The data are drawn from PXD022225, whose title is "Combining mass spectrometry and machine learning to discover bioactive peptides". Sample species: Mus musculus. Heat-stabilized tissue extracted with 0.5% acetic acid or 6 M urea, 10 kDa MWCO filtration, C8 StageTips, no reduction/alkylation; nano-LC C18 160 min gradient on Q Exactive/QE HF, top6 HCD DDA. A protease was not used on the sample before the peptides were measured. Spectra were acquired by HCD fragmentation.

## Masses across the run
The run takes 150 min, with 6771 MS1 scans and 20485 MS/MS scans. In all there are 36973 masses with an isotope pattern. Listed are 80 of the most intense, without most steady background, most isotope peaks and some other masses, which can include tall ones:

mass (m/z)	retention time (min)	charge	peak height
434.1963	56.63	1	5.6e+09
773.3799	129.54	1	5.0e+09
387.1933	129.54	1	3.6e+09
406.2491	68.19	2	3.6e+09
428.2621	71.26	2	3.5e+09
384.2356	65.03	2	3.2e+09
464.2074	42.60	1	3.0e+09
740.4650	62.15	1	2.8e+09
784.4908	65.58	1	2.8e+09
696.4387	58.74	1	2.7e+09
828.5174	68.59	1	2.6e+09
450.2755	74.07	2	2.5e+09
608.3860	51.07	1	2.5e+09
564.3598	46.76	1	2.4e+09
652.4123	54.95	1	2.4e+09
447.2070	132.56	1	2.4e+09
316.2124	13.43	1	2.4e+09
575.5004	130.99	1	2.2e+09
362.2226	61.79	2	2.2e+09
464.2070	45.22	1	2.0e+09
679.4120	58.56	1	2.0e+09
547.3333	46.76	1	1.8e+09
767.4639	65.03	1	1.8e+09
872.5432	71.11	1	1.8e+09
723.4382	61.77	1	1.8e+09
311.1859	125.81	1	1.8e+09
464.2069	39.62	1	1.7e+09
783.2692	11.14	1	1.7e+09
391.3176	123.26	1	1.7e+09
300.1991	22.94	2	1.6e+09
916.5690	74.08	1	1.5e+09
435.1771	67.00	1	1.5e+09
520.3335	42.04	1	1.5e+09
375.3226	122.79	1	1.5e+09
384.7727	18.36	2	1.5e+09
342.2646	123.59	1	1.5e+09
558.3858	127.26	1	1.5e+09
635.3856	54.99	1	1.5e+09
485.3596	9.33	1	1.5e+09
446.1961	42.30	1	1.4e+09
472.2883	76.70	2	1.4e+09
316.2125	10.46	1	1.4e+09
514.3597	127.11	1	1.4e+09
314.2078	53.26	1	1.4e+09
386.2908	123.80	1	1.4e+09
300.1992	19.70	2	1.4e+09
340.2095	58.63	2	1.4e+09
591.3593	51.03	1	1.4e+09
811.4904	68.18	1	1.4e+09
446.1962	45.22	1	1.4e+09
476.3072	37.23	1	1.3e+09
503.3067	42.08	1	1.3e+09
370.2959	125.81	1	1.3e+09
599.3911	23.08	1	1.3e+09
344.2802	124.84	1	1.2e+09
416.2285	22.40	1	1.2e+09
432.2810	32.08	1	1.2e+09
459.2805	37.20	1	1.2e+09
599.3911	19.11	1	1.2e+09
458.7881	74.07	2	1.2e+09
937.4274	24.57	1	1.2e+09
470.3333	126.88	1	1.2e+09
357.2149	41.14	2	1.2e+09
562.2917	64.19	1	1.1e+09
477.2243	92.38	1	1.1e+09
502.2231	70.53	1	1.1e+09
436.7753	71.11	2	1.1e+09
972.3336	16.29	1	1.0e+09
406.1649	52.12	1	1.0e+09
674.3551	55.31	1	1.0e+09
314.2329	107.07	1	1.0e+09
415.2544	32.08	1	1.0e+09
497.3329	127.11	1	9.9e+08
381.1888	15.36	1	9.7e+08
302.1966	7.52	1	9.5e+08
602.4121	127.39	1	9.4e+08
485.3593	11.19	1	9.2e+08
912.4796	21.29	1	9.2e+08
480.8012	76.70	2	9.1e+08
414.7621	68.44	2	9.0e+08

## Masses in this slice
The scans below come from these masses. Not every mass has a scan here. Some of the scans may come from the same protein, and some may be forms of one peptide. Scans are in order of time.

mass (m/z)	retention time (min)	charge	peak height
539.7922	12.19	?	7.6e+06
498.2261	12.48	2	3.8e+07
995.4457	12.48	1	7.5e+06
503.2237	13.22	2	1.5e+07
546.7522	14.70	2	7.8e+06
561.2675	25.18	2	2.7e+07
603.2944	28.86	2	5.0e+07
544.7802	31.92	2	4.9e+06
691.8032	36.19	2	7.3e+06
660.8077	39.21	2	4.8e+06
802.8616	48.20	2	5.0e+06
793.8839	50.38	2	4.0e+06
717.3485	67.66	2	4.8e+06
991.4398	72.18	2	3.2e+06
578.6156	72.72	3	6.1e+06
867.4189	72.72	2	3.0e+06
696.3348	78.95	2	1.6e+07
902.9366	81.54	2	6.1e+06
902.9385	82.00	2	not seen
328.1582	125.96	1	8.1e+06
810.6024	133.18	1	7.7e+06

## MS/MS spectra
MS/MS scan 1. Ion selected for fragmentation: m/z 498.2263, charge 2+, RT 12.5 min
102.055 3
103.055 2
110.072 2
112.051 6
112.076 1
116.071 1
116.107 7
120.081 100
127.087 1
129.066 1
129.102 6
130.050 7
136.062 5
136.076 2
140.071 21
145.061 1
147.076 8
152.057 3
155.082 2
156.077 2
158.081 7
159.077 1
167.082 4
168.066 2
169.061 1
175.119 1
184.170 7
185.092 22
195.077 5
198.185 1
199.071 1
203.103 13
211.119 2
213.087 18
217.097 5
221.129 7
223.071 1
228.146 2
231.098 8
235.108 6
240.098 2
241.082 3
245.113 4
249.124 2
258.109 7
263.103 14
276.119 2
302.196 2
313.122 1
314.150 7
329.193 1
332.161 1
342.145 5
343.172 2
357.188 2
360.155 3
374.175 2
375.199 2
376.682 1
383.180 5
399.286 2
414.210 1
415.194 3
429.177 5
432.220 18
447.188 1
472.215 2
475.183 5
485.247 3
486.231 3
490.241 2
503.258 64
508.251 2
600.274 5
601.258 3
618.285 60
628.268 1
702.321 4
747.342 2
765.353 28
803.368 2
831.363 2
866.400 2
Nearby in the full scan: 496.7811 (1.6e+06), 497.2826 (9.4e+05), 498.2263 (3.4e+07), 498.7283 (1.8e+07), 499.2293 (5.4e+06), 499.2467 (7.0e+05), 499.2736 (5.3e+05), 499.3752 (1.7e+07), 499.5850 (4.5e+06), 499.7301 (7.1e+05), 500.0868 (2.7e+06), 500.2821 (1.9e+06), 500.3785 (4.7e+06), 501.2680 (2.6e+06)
Proposed peptide: ETFDAREQ (0.99)
Source protein: Cathepsin B (Ctsb, P10605)
Ion assignments: 147.076 y1, 276.119 y2, 432.220 y3, 503.258 y4, 618.285 y5, 765.353 y6, 383.180 y6^2, 866.400 y7, 231.098 b2, 129.066 y1-H2O, 130.050 y1-NH3, 258.109 y2-H2O, 414.210 y3-H2O, 415.194 y3-NH3, 485.247 y4-H2O, 486.231 y4-NH3, 600.274 y5-H2O, 601.258 y5-NH3, 747.342 y6-H2O, 374.175 y6-H2O^2, 213.087 b2-H2O, 360.155 b3-H2O, 475.183 b4-H2O, 702.321 b6-H2O, 831.363 b7-H2O, 102.055 a1, 203.103 a2, 221.129 internal-TF-CO, 228.146 internal-AR, 235.108 internal-FD-CO, 249.124 internal-TF, 263.103 internal-FD, 343.172 internal-DAR, 357.188 internal-ARE, 472.215 internal-DARE, 490.241 internal-FDAR, 120.081 immonium F

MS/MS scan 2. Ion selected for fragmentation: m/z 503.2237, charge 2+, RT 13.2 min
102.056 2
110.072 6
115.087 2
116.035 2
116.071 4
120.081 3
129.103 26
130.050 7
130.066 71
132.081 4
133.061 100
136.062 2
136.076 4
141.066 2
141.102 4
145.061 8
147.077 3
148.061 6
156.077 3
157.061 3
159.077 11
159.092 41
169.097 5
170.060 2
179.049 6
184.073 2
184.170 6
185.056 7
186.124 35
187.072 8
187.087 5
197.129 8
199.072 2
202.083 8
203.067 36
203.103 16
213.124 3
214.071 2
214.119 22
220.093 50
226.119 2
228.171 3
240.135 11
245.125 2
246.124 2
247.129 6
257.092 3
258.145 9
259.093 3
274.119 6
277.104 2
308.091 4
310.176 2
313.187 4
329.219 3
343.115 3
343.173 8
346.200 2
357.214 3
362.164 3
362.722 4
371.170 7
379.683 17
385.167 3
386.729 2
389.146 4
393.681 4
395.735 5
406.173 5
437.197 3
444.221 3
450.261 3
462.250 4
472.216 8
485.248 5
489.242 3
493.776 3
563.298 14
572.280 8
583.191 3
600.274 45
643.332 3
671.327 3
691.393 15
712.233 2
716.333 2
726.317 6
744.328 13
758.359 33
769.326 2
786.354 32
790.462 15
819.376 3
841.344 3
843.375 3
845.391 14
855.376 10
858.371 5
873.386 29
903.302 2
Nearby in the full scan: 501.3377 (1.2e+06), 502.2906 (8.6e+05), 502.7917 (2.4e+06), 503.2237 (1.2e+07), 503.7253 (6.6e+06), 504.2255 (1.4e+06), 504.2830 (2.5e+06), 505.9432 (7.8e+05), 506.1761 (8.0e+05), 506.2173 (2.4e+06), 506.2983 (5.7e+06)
Proposed peptide: DAREQWSN (0.99)
Source protein: Cathepsin B (Ctsb, P10605)
Ion assignments: 133.061 y1, 220.093 y2, 406.173 y3, 819.376 y6, 187.072 b2, 343.173 b3, 472.216 b4, 600.274 b5, 786.354 b6, 393.681 b6^2, 873.386 b7, 437.197 b7^2, 116.035 y1-NH3, 202.083 y2-H2O, 203.067 y2-NH3, 389.146 y3-NH3, 769.326 b6-NH3, 385.167 b6-NH3^2, 855.376 b7-H2O, 159.077 a2, 444.221 a4, 572.280 a5, 758.359 a6, 845.391 a7, 246.124 internal-WS-CO, 274.119 internal-WS, 485.248 internal-AREQ, 102.056 immonium E, 159.092 immonium W

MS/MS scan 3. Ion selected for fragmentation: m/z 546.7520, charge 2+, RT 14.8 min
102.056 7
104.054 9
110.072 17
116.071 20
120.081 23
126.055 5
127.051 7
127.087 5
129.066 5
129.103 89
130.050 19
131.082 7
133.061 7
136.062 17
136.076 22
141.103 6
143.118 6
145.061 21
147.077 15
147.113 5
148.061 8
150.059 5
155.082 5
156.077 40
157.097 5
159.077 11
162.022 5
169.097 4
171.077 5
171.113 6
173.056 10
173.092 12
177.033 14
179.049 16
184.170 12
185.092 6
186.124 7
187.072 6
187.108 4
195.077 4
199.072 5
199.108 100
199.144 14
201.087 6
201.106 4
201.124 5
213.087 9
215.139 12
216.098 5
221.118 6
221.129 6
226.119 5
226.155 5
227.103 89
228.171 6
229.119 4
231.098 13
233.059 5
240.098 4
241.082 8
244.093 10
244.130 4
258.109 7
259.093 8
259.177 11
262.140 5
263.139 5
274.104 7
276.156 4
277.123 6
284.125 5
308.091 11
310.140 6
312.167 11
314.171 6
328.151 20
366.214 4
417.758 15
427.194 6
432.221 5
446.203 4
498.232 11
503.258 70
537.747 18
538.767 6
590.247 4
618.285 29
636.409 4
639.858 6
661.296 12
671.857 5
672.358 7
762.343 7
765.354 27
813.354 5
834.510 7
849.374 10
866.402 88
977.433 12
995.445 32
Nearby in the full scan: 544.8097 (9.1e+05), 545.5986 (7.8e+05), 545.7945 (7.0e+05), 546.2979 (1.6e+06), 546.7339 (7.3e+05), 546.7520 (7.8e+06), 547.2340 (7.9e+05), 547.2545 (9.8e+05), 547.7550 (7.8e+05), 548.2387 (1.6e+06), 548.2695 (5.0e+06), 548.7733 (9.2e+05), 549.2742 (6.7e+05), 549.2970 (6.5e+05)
Against scan 1, this peptide measures about 97.05 Da heavier. The peaks in common include scan 1's y1, y3, y4, y5, y6 and y7. Shifted by that mass: that scan's b2 to 328.151 (b3 here).
Proposed peptide: PETFDAREQ (0.99)
Source protein: Cathepsin B (Ctsb, P10605)
Ion assignments: 147.077 y1, 432.221 y3, 503.258 y4, 618.285 y5, 765.354 y6, 866.402 y7, 995.445 y8, 227.103 b2, 328.151 b3, 590.247 b5, 129.066 y1-H2O, 130.050 y1-NH3, 258.109 y2-H2O, 259.093 y2-NH3, 849.374 y7-NH3, 977.433 y8-H2O, 310.140 b3-H2O, 199.108 a2, 537.747 parent-H2O^2, 159.077 internal-DA-CO, 187.072 internal-DA, 213.087 internal-ET-H2O, 231.098 internal-ET, 102.056 immonium E, 120.081 immonium F

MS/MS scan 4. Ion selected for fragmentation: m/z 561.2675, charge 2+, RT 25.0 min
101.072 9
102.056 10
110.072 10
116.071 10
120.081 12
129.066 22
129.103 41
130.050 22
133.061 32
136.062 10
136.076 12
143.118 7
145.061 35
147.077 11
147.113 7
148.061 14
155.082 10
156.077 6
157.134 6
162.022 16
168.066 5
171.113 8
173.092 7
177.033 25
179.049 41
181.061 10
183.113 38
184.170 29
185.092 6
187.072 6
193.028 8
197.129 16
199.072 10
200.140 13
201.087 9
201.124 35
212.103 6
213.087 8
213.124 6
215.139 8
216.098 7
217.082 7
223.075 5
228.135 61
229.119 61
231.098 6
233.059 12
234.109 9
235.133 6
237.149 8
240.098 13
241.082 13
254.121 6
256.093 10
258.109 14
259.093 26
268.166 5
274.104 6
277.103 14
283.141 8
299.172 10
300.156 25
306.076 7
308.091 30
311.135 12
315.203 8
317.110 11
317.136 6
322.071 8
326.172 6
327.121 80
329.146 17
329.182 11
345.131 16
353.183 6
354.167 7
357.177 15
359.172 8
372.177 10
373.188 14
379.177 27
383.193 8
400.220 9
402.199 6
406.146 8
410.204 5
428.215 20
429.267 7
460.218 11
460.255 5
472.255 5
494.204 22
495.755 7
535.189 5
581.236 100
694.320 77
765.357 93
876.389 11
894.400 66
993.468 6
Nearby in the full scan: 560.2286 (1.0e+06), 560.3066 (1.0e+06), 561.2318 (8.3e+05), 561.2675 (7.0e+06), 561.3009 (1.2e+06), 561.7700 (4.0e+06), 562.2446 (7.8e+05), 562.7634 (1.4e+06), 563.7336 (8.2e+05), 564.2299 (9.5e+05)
Proposed peptide: GAVEAISDRTC (0.99)
Source protein: Cathepsin B (Ctsb, P10605)
Ion assignments: 223.075 y2, 379.177 y3, 494.204 y4, 581.236 y5, 694.320 y6, 765.357 y7, 894.400 y8, 993.468 y9, 129.066 b2, 228.135 b3, 357.177 b4, 428.215 b5, 876.389 y8-H2O, 410.204 b5-H2O, 101.072 a2, 200.140 a3, 329.182 a4, 400.220 a5, 300.156 internal-AVE, 460.218 internal-SDRT, 472.255 internal-ISDR, 102.056 immonium E

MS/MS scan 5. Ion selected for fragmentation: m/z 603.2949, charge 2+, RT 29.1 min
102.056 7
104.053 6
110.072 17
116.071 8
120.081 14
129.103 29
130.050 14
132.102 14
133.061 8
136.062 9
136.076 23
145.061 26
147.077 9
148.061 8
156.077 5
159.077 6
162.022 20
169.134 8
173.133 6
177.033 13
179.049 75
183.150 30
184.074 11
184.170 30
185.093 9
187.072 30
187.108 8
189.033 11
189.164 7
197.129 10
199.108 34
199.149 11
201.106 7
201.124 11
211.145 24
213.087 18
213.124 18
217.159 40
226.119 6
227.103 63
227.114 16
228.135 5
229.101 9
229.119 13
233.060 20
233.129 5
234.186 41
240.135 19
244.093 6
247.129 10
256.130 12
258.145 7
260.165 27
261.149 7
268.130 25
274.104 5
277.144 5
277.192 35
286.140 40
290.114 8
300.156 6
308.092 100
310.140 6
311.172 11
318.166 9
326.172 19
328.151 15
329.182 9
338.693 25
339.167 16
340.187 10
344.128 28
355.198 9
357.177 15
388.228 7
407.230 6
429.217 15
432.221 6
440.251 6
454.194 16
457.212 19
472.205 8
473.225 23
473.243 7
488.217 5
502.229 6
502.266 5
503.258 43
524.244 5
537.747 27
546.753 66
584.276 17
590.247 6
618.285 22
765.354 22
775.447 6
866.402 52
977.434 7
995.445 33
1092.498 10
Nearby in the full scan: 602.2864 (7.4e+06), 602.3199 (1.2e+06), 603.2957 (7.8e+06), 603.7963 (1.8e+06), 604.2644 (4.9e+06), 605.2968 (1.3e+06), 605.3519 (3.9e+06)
Relative to scan 3, the neutral mass is about 113.09 Da heavier. Shared peaks include that scan's y1, y3, y4, y5, y6, y7 and y8. Shifted by that mass: that scan's b2 to 340.187 (b3 here).
Proposed peptide: LPETFDAREQ (0.99)
Source protein: Cathepsin B (Ctsb, P10605)
Ion assignments: 147.077 y1, 432.221 y3, 503.258 y4, 618.285 y5, 765.354 y6, 866.402 y7, 995.445 y8, 1092.498 y9, 546.753 y9^2, 211.145 b2, 340.187 b3, 130.050 y1-NH3, 977.434 y8-H2O, 537.747 y9-H2O^2, 183.150 a2, 310.140 internal-PET-H2O, 328.151 internal-PET, 590.247 internal-PETFD, 102.056 immonium E, 120.081 immonium F

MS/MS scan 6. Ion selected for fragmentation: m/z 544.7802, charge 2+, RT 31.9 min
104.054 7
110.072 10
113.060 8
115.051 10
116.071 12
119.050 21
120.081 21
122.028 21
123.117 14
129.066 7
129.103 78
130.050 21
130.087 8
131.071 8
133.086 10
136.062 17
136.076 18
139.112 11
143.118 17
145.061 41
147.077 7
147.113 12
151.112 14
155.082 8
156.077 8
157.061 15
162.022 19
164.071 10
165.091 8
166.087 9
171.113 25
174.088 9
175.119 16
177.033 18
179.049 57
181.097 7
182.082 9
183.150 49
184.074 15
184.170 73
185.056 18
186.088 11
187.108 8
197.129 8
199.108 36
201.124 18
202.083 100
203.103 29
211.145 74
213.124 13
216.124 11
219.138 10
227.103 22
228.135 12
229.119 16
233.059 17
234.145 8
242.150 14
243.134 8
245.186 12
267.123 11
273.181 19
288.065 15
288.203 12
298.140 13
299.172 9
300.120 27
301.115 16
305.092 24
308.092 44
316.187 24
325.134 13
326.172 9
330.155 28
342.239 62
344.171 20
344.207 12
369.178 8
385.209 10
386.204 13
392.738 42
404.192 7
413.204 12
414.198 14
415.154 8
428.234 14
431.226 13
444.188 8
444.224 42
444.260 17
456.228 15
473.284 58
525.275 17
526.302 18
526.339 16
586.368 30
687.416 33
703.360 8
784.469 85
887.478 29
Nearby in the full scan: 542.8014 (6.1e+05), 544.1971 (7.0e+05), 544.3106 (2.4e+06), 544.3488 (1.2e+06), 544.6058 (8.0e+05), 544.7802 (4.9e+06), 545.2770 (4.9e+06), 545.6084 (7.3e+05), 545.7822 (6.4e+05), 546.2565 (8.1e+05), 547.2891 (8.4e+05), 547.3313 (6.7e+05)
Proposed peptide: SNCPTIGQIR (0.99)
Source protein: Cathepsin B (Ctsb, P10605)
Ion assignments: 175.119 y1, 288.203 y2, 473.284 y4, 586.368 y5, 687.416 y6, 784.469 y7, 392.738 y7^2, 887.478 y8, 202.083 b2, 305.092 b3, 184.074 b2-H2O, 185.056 b2-NH3, 288.065 b3-NH3, 174.088 a2, 299.172 internal-IGQ

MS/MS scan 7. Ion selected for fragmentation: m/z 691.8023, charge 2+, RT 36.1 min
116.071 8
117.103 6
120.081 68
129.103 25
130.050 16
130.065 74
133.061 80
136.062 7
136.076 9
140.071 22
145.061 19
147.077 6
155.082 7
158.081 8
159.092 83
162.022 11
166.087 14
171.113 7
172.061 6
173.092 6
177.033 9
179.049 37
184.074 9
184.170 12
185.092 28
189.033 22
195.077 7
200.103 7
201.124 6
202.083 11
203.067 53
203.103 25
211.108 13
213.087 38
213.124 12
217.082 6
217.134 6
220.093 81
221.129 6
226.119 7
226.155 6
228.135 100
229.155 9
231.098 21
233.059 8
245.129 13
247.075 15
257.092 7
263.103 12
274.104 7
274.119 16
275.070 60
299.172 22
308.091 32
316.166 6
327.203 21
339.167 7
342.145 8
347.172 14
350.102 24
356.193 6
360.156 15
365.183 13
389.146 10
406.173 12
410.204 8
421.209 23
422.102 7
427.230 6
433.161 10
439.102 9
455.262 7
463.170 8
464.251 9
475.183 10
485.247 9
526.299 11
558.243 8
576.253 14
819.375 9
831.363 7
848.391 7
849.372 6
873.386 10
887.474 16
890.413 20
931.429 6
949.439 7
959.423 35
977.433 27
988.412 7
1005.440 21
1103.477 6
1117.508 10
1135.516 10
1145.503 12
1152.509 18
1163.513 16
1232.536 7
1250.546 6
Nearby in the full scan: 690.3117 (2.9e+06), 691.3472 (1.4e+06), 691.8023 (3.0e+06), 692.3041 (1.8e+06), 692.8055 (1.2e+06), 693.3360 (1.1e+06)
Relative to scan 2, this peptide measures about 377.16 Da heavier. Shared peaks include scan 2's y1, y2, y3 and y6. Moved by the same mass: that scan's b4 to 849.372 (b7 here), b5 to 977.433 (b8 here), b6 to 1163.513 (b9 here), b7 to 1250.546 (b10 here).
Proposed peptide: ETFDAREQWSN (0.99)
Source protein: Cathepsin B (Ctsb, P10605)
Ion assignments: 133.061 y1, 220.093 y2, 406.173 y3, 819.375 y6, 890.413 y7, 1005.440 y8, 1152.509 y9, 231.098 b2, 849.372 b7, 977.433 b8, 1163.513 b9, 1250.546 b10, 202.083 y2-H2O, 203.067 y2-NH3, 389.146 y3-NH3, 873.386 y7-NH3, 988.412 y8-NH3, 213.087 b2-H2O, 360.156 b3-H2O, 475.183 b4-H2O, 831.363 b7-H2O, 959.423 b8-H2O, 1145.503 b9-H2O, 1232.536 b10-H2O, 203.103 a2, 949.439 a8, 1135.516 a9, 263.103 internal-FD, 274.119 internal-WS, 485.247 internal-AREQ, 120.081 immonium F, 159.092 immonium W

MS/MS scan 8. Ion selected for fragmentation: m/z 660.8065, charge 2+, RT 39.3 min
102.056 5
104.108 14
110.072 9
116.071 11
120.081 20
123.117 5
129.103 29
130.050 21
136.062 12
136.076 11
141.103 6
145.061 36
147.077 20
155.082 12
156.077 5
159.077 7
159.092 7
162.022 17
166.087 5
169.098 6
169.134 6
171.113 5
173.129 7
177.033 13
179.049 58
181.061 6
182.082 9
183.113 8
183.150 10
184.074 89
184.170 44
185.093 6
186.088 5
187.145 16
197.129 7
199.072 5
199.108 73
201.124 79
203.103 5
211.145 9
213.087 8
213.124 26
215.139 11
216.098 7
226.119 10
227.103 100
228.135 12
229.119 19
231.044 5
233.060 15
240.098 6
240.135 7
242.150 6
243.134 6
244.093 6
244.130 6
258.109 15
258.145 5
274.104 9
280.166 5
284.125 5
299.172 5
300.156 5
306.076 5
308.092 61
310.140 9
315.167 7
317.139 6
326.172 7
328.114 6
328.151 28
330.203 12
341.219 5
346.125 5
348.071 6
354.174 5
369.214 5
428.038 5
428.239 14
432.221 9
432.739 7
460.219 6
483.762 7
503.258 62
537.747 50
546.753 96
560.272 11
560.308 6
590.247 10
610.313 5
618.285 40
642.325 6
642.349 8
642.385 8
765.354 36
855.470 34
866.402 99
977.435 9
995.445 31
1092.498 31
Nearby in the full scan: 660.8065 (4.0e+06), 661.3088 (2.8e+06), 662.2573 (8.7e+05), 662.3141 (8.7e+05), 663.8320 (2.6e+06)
Compared with scan 5, this peptide measures about 115.02 Da heavier. Shared peaks include that scan's y3, y4, y5, y6, y7, y8, y9 and y9^2. Moved by the same mass: scan 5's b2 to 326.172 (b3 here).
Proposed peptide: DLPETFDAREQ (0.99)
Source protein: Cathepsin B (Ctsb, P10605)
Ion assignments: 147.077 y1, 432.221 y3, 503.258 y4, 618.285 y5, 765.354 y6, 866.402 y7, 995.445 y8, 1092.498 y9, 546.753 y9^2, 229.119 b2, 326.172 b3, 130.050 y1-NH3, 258.109 y2-H2O, 977.435 y8-H2O, 537.747 y9-H2O^2, 201.124 a2, 310.140 internal-PET-H2O, 328.151 internal-PET, 590.247 internal-PETFD, 102.056 immonium E, 120.081 immonium F

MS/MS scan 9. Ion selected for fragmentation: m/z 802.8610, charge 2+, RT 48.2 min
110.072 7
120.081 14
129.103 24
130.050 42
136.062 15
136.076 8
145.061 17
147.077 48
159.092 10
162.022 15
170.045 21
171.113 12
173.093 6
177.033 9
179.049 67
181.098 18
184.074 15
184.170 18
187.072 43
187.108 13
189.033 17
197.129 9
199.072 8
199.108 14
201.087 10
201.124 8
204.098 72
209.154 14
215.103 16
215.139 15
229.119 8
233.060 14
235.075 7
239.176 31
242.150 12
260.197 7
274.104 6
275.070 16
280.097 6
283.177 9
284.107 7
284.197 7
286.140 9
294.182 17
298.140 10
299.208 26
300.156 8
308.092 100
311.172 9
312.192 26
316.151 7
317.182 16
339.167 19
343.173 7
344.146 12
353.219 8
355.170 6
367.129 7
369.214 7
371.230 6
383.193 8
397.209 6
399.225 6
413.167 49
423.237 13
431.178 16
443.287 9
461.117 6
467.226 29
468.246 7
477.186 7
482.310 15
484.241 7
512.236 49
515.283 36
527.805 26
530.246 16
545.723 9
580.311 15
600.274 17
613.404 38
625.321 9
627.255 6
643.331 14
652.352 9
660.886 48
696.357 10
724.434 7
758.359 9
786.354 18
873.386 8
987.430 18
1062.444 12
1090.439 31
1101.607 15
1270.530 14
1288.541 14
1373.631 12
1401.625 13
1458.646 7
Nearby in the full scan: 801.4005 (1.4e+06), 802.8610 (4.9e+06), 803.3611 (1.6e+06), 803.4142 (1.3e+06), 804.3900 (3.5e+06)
Relative to scan 2, this peptide measures about 599.27 Da heavier. Shared peaks include that scan's b2, b3, b5, b6 and b7.
Proposed peptide: DAREQWSNCPTIGQ (0.99)
Source protein: Cathepsin B (Ctsb, P10605)
Ion assignments: 147.077 y1, 204.098 y2, 317.182 y3, 515.283 y5, 187.072 b2, 343.173 b3, 600.274 b5, 786.354 b6, 873.386 b7, 987.430 b8, 1090.439 b9, 545.723 b9^2, 1288.541 b11, 1401.625 b12, 1458.646 b13, 130.050 y1-NH3, 300.156 y3-NH3, 1270.530 b11-H2O, 758.359 a6, 1062.444 a9, 1373.631 a12, 294.182 internal-PTI-H2O, 312.192 internal-PTI, 369.214 internal-PTIG, 159.092 immonium W

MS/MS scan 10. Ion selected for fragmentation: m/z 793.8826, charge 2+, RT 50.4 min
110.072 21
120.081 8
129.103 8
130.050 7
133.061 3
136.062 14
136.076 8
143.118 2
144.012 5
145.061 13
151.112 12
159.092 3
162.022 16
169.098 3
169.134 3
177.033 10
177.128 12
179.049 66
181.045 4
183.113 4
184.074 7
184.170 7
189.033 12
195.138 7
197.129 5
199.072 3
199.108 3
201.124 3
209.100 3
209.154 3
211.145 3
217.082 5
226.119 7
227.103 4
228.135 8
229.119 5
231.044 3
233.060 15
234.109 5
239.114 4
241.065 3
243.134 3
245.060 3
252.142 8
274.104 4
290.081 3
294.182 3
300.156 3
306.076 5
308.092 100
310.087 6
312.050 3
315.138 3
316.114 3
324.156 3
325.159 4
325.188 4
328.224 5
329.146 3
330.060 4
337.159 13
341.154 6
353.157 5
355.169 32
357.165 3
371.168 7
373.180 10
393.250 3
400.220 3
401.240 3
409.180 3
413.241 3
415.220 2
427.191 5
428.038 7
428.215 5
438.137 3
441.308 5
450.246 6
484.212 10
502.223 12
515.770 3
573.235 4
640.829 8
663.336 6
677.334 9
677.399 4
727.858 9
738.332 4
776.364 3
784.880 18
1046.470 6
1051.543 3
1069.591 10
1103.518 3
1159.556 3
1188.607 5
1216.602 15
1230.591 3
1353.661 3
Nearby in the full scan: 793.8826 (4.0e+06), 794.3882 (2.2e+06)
Relative to scan 4, the neutral mass is about 465.23 Da heavier. The peaks in common include scan 4's b3 and b5. Shifted by that mass: that scan's y5 to 1046.470 (y9 here), y6 to 1159.556 (y10 here), y7 to 1230.591 (y11 here).
Proposed peptide: GAVEAISDRTCIHTN (0.99)
Source protein: Cathepsin B (Ctsb, P10605)
Ion assignments: 133.061 y1, 234.109 y2, 371.168 y3, 1046.470 y9, 1159.556 y10, 1230.591 y11, 228.135 b3, 428.215 b5, 1103.518 b11, 1216.602 b12, 1353.661 b13, 677.334 b13^2, 727.858 b14^2, 217.082 y2-NH3, 353.157 y3-H2O, 400.220 a5, 1188.607 a12, 784.880 parent-H2O^2, 110.072 immonium H

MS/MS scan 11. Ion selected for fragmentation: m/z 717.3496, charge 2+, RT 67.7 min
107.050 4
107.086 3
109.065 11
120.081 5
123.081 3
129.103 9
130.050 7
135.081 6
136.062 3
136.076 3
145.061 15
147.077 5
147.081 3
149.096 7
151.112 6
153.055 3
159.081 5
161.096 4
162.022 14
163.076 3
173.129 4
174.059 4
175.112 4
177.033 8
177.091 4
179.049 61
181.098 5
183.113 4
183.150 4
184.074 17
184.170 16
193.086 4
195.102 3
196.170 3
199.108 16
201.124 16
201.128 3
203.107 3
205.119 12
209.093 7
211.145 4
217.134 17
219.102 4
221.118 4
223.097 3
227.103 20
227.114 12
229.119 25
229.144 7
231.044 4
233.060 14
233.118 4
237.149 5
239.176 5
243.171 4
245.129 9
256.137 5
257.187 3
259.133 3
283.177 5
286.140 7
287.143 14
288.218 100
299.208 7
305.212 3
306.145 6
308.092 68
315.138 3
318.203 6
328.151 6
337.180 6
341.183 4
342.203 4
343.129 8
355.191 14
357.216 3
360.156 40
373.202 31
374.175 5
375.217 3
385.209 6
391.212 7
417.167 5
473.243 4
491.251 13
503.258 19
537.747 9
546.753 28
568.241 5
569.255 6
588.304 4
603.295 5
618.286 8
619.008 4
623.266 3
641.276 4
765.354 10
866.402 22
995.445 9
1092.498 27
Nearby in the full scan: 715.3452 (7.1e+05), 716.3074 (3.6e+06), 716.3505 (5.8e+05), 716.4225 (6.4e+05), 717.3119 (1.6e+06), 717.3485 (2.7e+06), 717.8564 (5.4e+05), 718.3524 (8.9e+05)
Relative to scan 8, this peptide measures about 113.09 Da heavier. Shared peaks include that scan's y1, y4, y5, y6, y7, y8, y9 and y9^2. Shifted by that mass: that scan's b2 to 342.203 (b3 here).
Proposed peptide: IDLPETFDAREQ (0.99)
Source protein: Cathepsin B (Ctsb, P10605)
Ion assignments: 147.077 y1, 503.258 y4, 618.286 y5, 765.354 y6, 866.402 y7, 995.445 y8, 1092.498 y9, 546.753 y9^2, 603.295 y10^2, 229.119 b2, 342.203 b3, 130.050 y1-NH3, 374.175 y6-H2O^2, 537.747 y9-H2O^2, 201.124 a2, 328.151 internal-PET, 120.081 immonium F

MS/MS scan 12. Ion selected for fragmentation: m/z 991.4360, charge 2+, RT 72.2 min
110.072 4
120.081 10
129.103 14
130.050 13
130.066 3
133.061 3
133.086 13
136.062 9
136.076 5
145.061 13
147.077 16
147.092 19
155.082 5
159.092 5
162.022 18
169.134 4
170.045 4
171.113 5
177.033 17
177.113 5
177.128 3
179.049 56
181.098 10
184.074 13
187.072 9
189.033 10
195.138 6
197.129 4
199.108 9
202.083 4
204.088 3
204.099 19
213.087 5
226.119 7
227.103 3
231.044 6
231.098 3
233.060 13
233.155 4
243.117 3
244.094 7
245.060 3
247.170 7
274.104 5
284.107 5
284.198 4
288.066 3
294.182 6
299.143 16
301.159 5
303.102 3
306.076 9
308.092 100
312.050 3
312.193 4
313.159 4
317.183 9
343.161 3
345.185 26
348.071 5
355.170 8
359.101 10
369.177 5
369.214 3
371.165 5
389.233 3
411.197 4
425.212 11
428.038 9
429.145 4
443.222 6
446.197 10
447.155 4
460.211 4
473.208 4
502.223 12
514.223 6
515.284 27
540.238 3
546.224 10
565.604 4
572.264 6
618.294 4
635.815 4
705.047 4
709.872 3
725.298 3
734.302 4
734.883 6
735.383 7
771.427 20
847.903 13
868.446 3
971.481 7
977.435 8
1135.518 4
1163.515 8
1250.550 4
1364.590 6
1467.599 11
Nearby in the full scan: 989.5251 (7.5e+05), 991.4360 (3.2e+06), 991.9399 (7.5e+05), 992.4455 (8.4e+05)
Against scan 9, this peptide measures about 377.15 Da heavier. The peaks in common include scan 9's y1, y2, y3 and y5. Shifted by that mass: scan 9's b5 to 977.435 (b8 here), b6 to 1163.515 (b9 here), b7 to 1250.550 (b10 here), b8 to 1364.590 (b11 here), b9 to 1467.599 (b12 here).
Proposed peptide: ETFDAREQWSNCPTIGQ (0.99)
Source protein: Cathepsin B (Ctsb, P10605)
Ion assignments: 147.077 y1, 204.099 y2, 317.183 y3, 515.284 y5, 618.294 y6, 231.098 b2, 977.435 b8, 1163.515 b9, 1250.550 b10, 1364.590 b11, 1467.599 b12, 734.302 b12^2, 130.050 y1-NH3, 187.072 y2-NH3, 213.087 b2-H2O, 546.224 b5-H2O, 725.298 b12-H2O^2, 1135.518 a9, 120.081 immonium F, 159.092 immonium W

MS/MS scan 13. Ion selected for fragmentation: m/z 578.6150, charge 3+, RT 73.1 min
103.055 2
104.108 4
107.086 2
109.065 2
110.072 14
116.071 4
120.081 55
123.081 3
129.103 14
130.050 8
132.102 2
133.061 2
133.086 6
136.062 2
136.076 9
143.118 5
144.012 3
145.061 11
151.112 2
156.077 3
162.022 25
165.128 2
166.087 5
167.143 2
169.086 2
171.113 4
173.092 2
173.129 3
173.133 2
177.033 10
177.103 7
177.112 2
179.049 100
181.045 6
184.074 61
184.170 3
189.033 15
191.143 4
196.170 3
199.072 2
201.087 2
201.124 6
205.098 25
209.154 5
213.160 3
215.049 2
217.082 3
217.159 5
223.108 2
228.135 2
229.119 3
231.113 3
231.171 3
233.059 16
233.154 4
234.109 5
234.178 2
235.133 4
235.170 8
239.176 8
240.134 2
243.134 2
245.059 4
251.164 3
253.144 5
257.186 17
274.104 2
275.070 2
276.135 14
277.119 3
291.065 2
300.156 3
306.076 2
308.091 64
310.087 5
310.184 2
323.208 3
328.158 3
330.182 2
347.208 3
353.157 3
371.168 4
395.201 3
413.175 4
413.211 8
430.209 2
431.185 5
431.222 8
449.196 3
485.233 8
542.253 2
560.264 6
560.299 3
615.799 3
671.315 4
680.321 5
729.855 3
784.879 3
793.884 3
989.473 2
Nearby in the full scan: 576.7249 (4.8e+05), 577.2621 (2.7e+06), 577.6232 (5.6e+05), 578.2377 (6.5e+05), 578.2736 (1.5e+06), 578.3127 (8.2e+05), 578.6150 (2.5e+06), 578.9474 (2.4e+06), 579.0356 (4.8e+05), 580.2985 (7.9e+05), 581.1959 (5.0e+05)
Against scan 10, this peptide measures about 147.07 Da heavier. Recurring here: that scan's y1, y2 and y3.
Proposed peptide: FGAVEAISDRTCIHTN (0.99)
Source protein: Cathepsin B (Ctsb, P10605)
Ion assignments: 133.061 y1, 234.109 y2, 371.168 y3, 615.799 y11^2, 680.321 y12^2, 729.855 y13^2, 793.884 y15^2, 205.098 b2, 276.135 b3, 217.082 y2-NH3, 353.157 y3-H2O, 671.315 y12-H2O^2, 784.879 y15-H2O^2, 177.103 a2, 228.135 internal-GAV, 300.156 internal-AVE, 110.072 immonium H, 120.081 immonium F

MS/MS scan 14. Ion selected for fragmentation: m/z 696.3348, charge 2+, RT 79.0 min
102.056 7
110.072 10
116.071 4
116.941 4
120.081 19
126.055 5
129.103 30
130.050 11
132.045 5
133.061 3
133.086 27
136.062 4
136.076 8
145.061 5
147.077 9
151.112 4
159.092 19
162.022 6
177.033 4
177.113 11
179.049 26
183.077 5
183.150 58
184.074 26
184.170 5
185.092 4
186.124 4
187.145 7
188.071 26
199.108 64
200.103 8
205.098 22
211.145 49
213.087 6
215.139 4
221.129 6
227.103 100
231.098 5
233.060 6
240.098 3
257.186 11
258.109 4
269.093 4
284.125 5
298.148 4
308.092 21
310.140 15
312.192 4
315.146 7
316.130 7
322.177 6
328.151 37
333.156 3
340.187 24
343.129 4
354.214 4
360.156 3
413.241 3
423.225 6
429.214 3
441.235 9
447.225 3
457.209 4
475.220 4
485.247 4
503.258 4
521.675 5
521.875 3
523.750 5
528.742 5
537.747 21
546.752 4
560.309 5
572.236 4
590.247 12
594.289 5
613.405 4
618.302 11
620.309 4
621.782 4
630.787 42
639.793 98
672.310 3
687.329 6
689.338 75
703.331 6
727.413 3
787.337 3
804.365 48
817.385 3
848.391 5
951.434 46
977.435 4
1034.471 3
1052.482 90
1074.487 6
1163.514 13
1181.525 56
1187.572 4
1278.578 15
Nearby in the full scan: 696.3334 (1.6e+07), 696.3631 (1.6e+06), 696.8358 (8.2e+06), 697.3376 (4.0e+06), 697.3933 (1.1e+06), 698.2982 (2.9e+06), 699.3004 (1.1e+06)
Against scan 5, this peptide measures about 186.08 Da heavier. Shared peaks include scan 5's b2 and b3. Moved by the same mass: that scan's y1 to 333.156 (y2 here), y3 to 618.302 (y4 here), y4 to 689.338 (y5 here), y5 to 804.365 (y6 here), y6 to 951.434 (y7 here).
Proposed peptide: LPETFDAREQW (0.99)
Source protein: Cathepsin B (Ctsb, P10605)
Ion assignments: 205.098 y1, 333.156 y2, 618.302 y4, 689.338 y5, 804.365 y6, 951.434 y7, 1052.482 y8, 1181.525 y9, 1278.578 y10, 639.793 y10^2, 211.145 b2, 340.187 b3, 441.235 b4, 703.331 b6, 1187.572 b10, 594.289 b10^2, 315.146 y2-H2O, 316.130 y2-NH3, 672.310 y5-NH3, 787.337 y6-NH3, 1034.471 y8-H2O, 1163.514 y9-H2O, 630.787 y10-H2O^2, 322.177 b3-H2O, 423.225 b4-H2O, 183.150 a2, 312.192 a3, 413.241 a4, 687.329 parent-H2O^2, 199.108 internal-PE-CO, 213.087 internal-ET-H2O, 227.103 internal-PE, 231.098 internal-ET, 240.098 internal-EQ-H2O, 258.109 internal-EQ, 310.140 internal-PET-H2O, 328.151 internal-PET, 475.220 internal-PETF, 485.247 internal-AREQ, 590.247 internal-PETFD, 102.056 immonium E, 120.081 immonium F, 159.092 immonium W

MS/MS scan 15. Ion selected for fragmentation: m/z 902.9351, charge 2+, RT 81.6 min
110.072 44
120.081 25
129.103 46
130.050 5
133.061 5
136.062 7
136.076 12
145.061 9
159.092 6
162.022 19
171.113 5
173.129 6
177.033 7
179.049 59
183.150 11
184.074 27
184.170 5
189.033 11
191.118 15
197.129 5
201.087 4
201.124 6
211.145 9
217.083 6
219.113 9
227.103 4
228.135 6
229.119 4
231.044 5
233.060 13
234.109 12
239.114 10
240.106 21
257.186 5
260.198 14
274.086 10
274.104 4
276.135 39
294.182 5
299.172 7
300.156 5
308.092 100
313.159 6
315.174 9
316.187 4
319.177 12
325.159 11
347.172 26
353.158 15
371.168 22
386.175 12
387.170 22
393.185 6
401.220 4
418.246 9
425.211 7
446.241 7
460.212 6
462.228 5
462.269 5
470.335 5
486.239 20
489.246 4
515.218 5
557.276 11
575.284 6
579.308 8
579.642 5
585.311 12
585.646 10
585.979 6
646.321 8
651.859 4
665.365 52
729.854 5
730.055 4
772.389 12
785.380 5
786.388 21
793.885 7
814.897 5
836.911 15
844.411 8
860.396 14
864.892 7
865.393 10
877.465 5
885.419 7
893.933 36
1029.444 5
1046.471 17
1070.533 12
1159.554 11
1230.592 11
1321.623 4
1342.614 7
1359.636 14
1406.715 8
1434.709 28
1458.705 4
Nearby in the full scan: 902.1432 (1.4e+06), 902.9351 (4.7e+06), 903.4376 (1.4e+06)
Relative to scan 13, the neutral mass is about 71.03 Da heavier. Shared peaks include that scan's y1, y2, y3, y13^2 and y15^2. Moved by the same mass: scan 13's b2 to 276.135 (b3 here), b3 to 347.172 (b4 here).
Proposed peptide: AFGAVEAISDRTCIHTN (0.99)
Source protein: Cathepsin B (Ctsb, P10605)
Ion assignments: 133.061 y1, 234.109 y2, 371.168 y3, 844.411 y7, 1046.471 y9, 1159.554 y10, 1230.592 y11, 1359.636 y12, 1458.705 y13, 729.854 y13^2, 793.885 y15^2, 219.113 b2, 276.135 b3, 347.172 b4, 446.241 b5, 575.284 b6, 646.321 b7, 1321.623 b13, 1434.709 b14, 786.388 b15^2, 836.911 b16^2, 217.083 y2-NH3, 353.158 y3-H2O, 1029.444 y9-NH3, 1342.614 y12-NH3, 557.276 b6-H2O, 191.118 a2, 319.177 a4, 418.246 a5, 1406.715 a14, 893.933 parent-H2O^2, 228.135 internal-GAV, 300.156 internal-AVE, 110.072 immonium H, 120.081 immonium F

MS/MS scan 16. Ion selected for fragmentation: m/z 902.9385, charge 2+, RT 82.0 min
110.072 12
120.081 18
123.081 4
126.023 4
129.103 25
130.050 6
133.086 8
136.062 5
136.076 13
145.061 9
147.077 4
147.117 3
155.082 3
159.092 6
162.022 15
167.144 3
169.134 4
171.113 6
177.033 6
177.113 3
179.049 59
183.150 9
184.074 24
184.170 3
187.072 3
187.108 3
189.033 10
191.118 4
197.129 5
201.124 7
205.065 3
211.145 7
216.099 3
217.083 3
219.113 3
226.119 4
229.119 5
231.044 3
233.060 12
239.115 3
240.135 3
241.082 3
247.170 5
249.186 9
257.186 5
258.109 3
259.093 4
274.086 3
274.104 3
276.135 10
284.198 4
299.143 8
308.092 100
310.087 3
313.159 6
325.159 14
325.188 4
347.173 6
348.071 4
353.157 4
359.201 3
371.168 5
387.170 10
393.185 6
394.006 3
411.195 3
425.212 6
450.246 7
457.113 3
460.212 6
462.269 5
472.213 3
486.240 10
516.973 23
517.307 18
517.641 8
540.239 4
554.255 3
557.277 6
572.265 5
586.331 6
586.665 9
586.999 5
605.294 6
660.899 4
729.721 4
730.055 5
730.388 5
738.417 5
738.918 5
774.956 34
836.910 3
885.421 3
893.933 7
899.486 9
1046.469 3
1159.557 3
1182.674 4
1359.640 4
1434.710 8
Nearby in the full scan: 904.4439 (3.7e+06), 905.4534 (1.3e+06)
The same precursor as scan 15 and at about the same time. Shared peaks include scan 15's b3, b4, b14, b16^2, y3, y9, y10 and y12.
Proposed peptide: AFGAVEAISDRTCIHTN (0.90)
Source protein: Cathepsin B (Ctsb, P10605)
Ion assignments: 371.168 y3, 1046.469 y9, 1159.557 y10, 1359.640 y12, 219.113 b2, 276.135 b3, 347.173 b4, 1434.710 b14, 836.910 b16^2, 216.099 y2-H2O, 217.083 y2-NH3, 353.157 y3-H2O, 557.277 b6-H2O, 191.118 a2, 893.933 parent-H2O^2, 110.072 immonium H, 120.081 immonium F

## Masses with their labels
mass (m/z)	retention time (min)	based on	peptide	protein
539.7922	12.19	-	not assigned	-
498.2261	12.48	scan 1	ETFDAREQ	Ctsb
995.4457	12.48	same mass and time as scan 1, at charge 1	ETFDAREQ	Ctsb
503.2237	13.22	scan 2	DAREQWSN	Ctsb
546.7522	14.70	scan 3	PETFDAREQ	Ctsb
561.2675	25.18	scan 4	GAVEAISDRTC	Ctsb
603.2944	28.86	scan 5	LPETFDAREQ	Ctsb
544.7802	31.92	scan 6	SNCPTIGQIR	Ctsb
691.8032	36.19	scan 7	ETFDAREQWSN	Ctsb
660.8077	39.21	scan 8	DLPETFDAREQ	Ctsb
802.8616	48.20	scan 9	DAREQWSNCPTIGQ	Ctsb
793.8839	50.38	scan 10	GAVEAISDRTCIHTN	Ctsb
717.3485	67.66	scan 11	IDLPETFDAREQ	Ctsb
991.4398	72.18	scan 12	ETFDAREQWSNCPTIGQ	Ctsb
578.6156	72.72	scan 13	FGAVEAISDRTCIHTN	Ctsb
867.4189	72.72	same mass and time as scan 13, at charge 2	FGAVEAISDRTCIHTN	Ctsb
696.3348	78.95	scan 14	LPETFDAREQW	Ctsb
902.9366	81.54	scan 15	AFGAVEAISDRTCIHTN	Ctsb
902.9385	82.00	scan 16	AFGAVEAISDRTCIHTN	Ctsb
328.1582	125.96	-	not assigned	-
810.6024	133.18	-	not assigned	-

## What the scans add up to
- Scans 1, 2, 3, 4, 5, 6, 7, 8, 9, 10, 11, 12, 13, 14, 15 and 16: 15 peptides of Cathepsin B (Ctsb, P10605). These scans cover residues 78-100 and 110-126 of its 339 residues.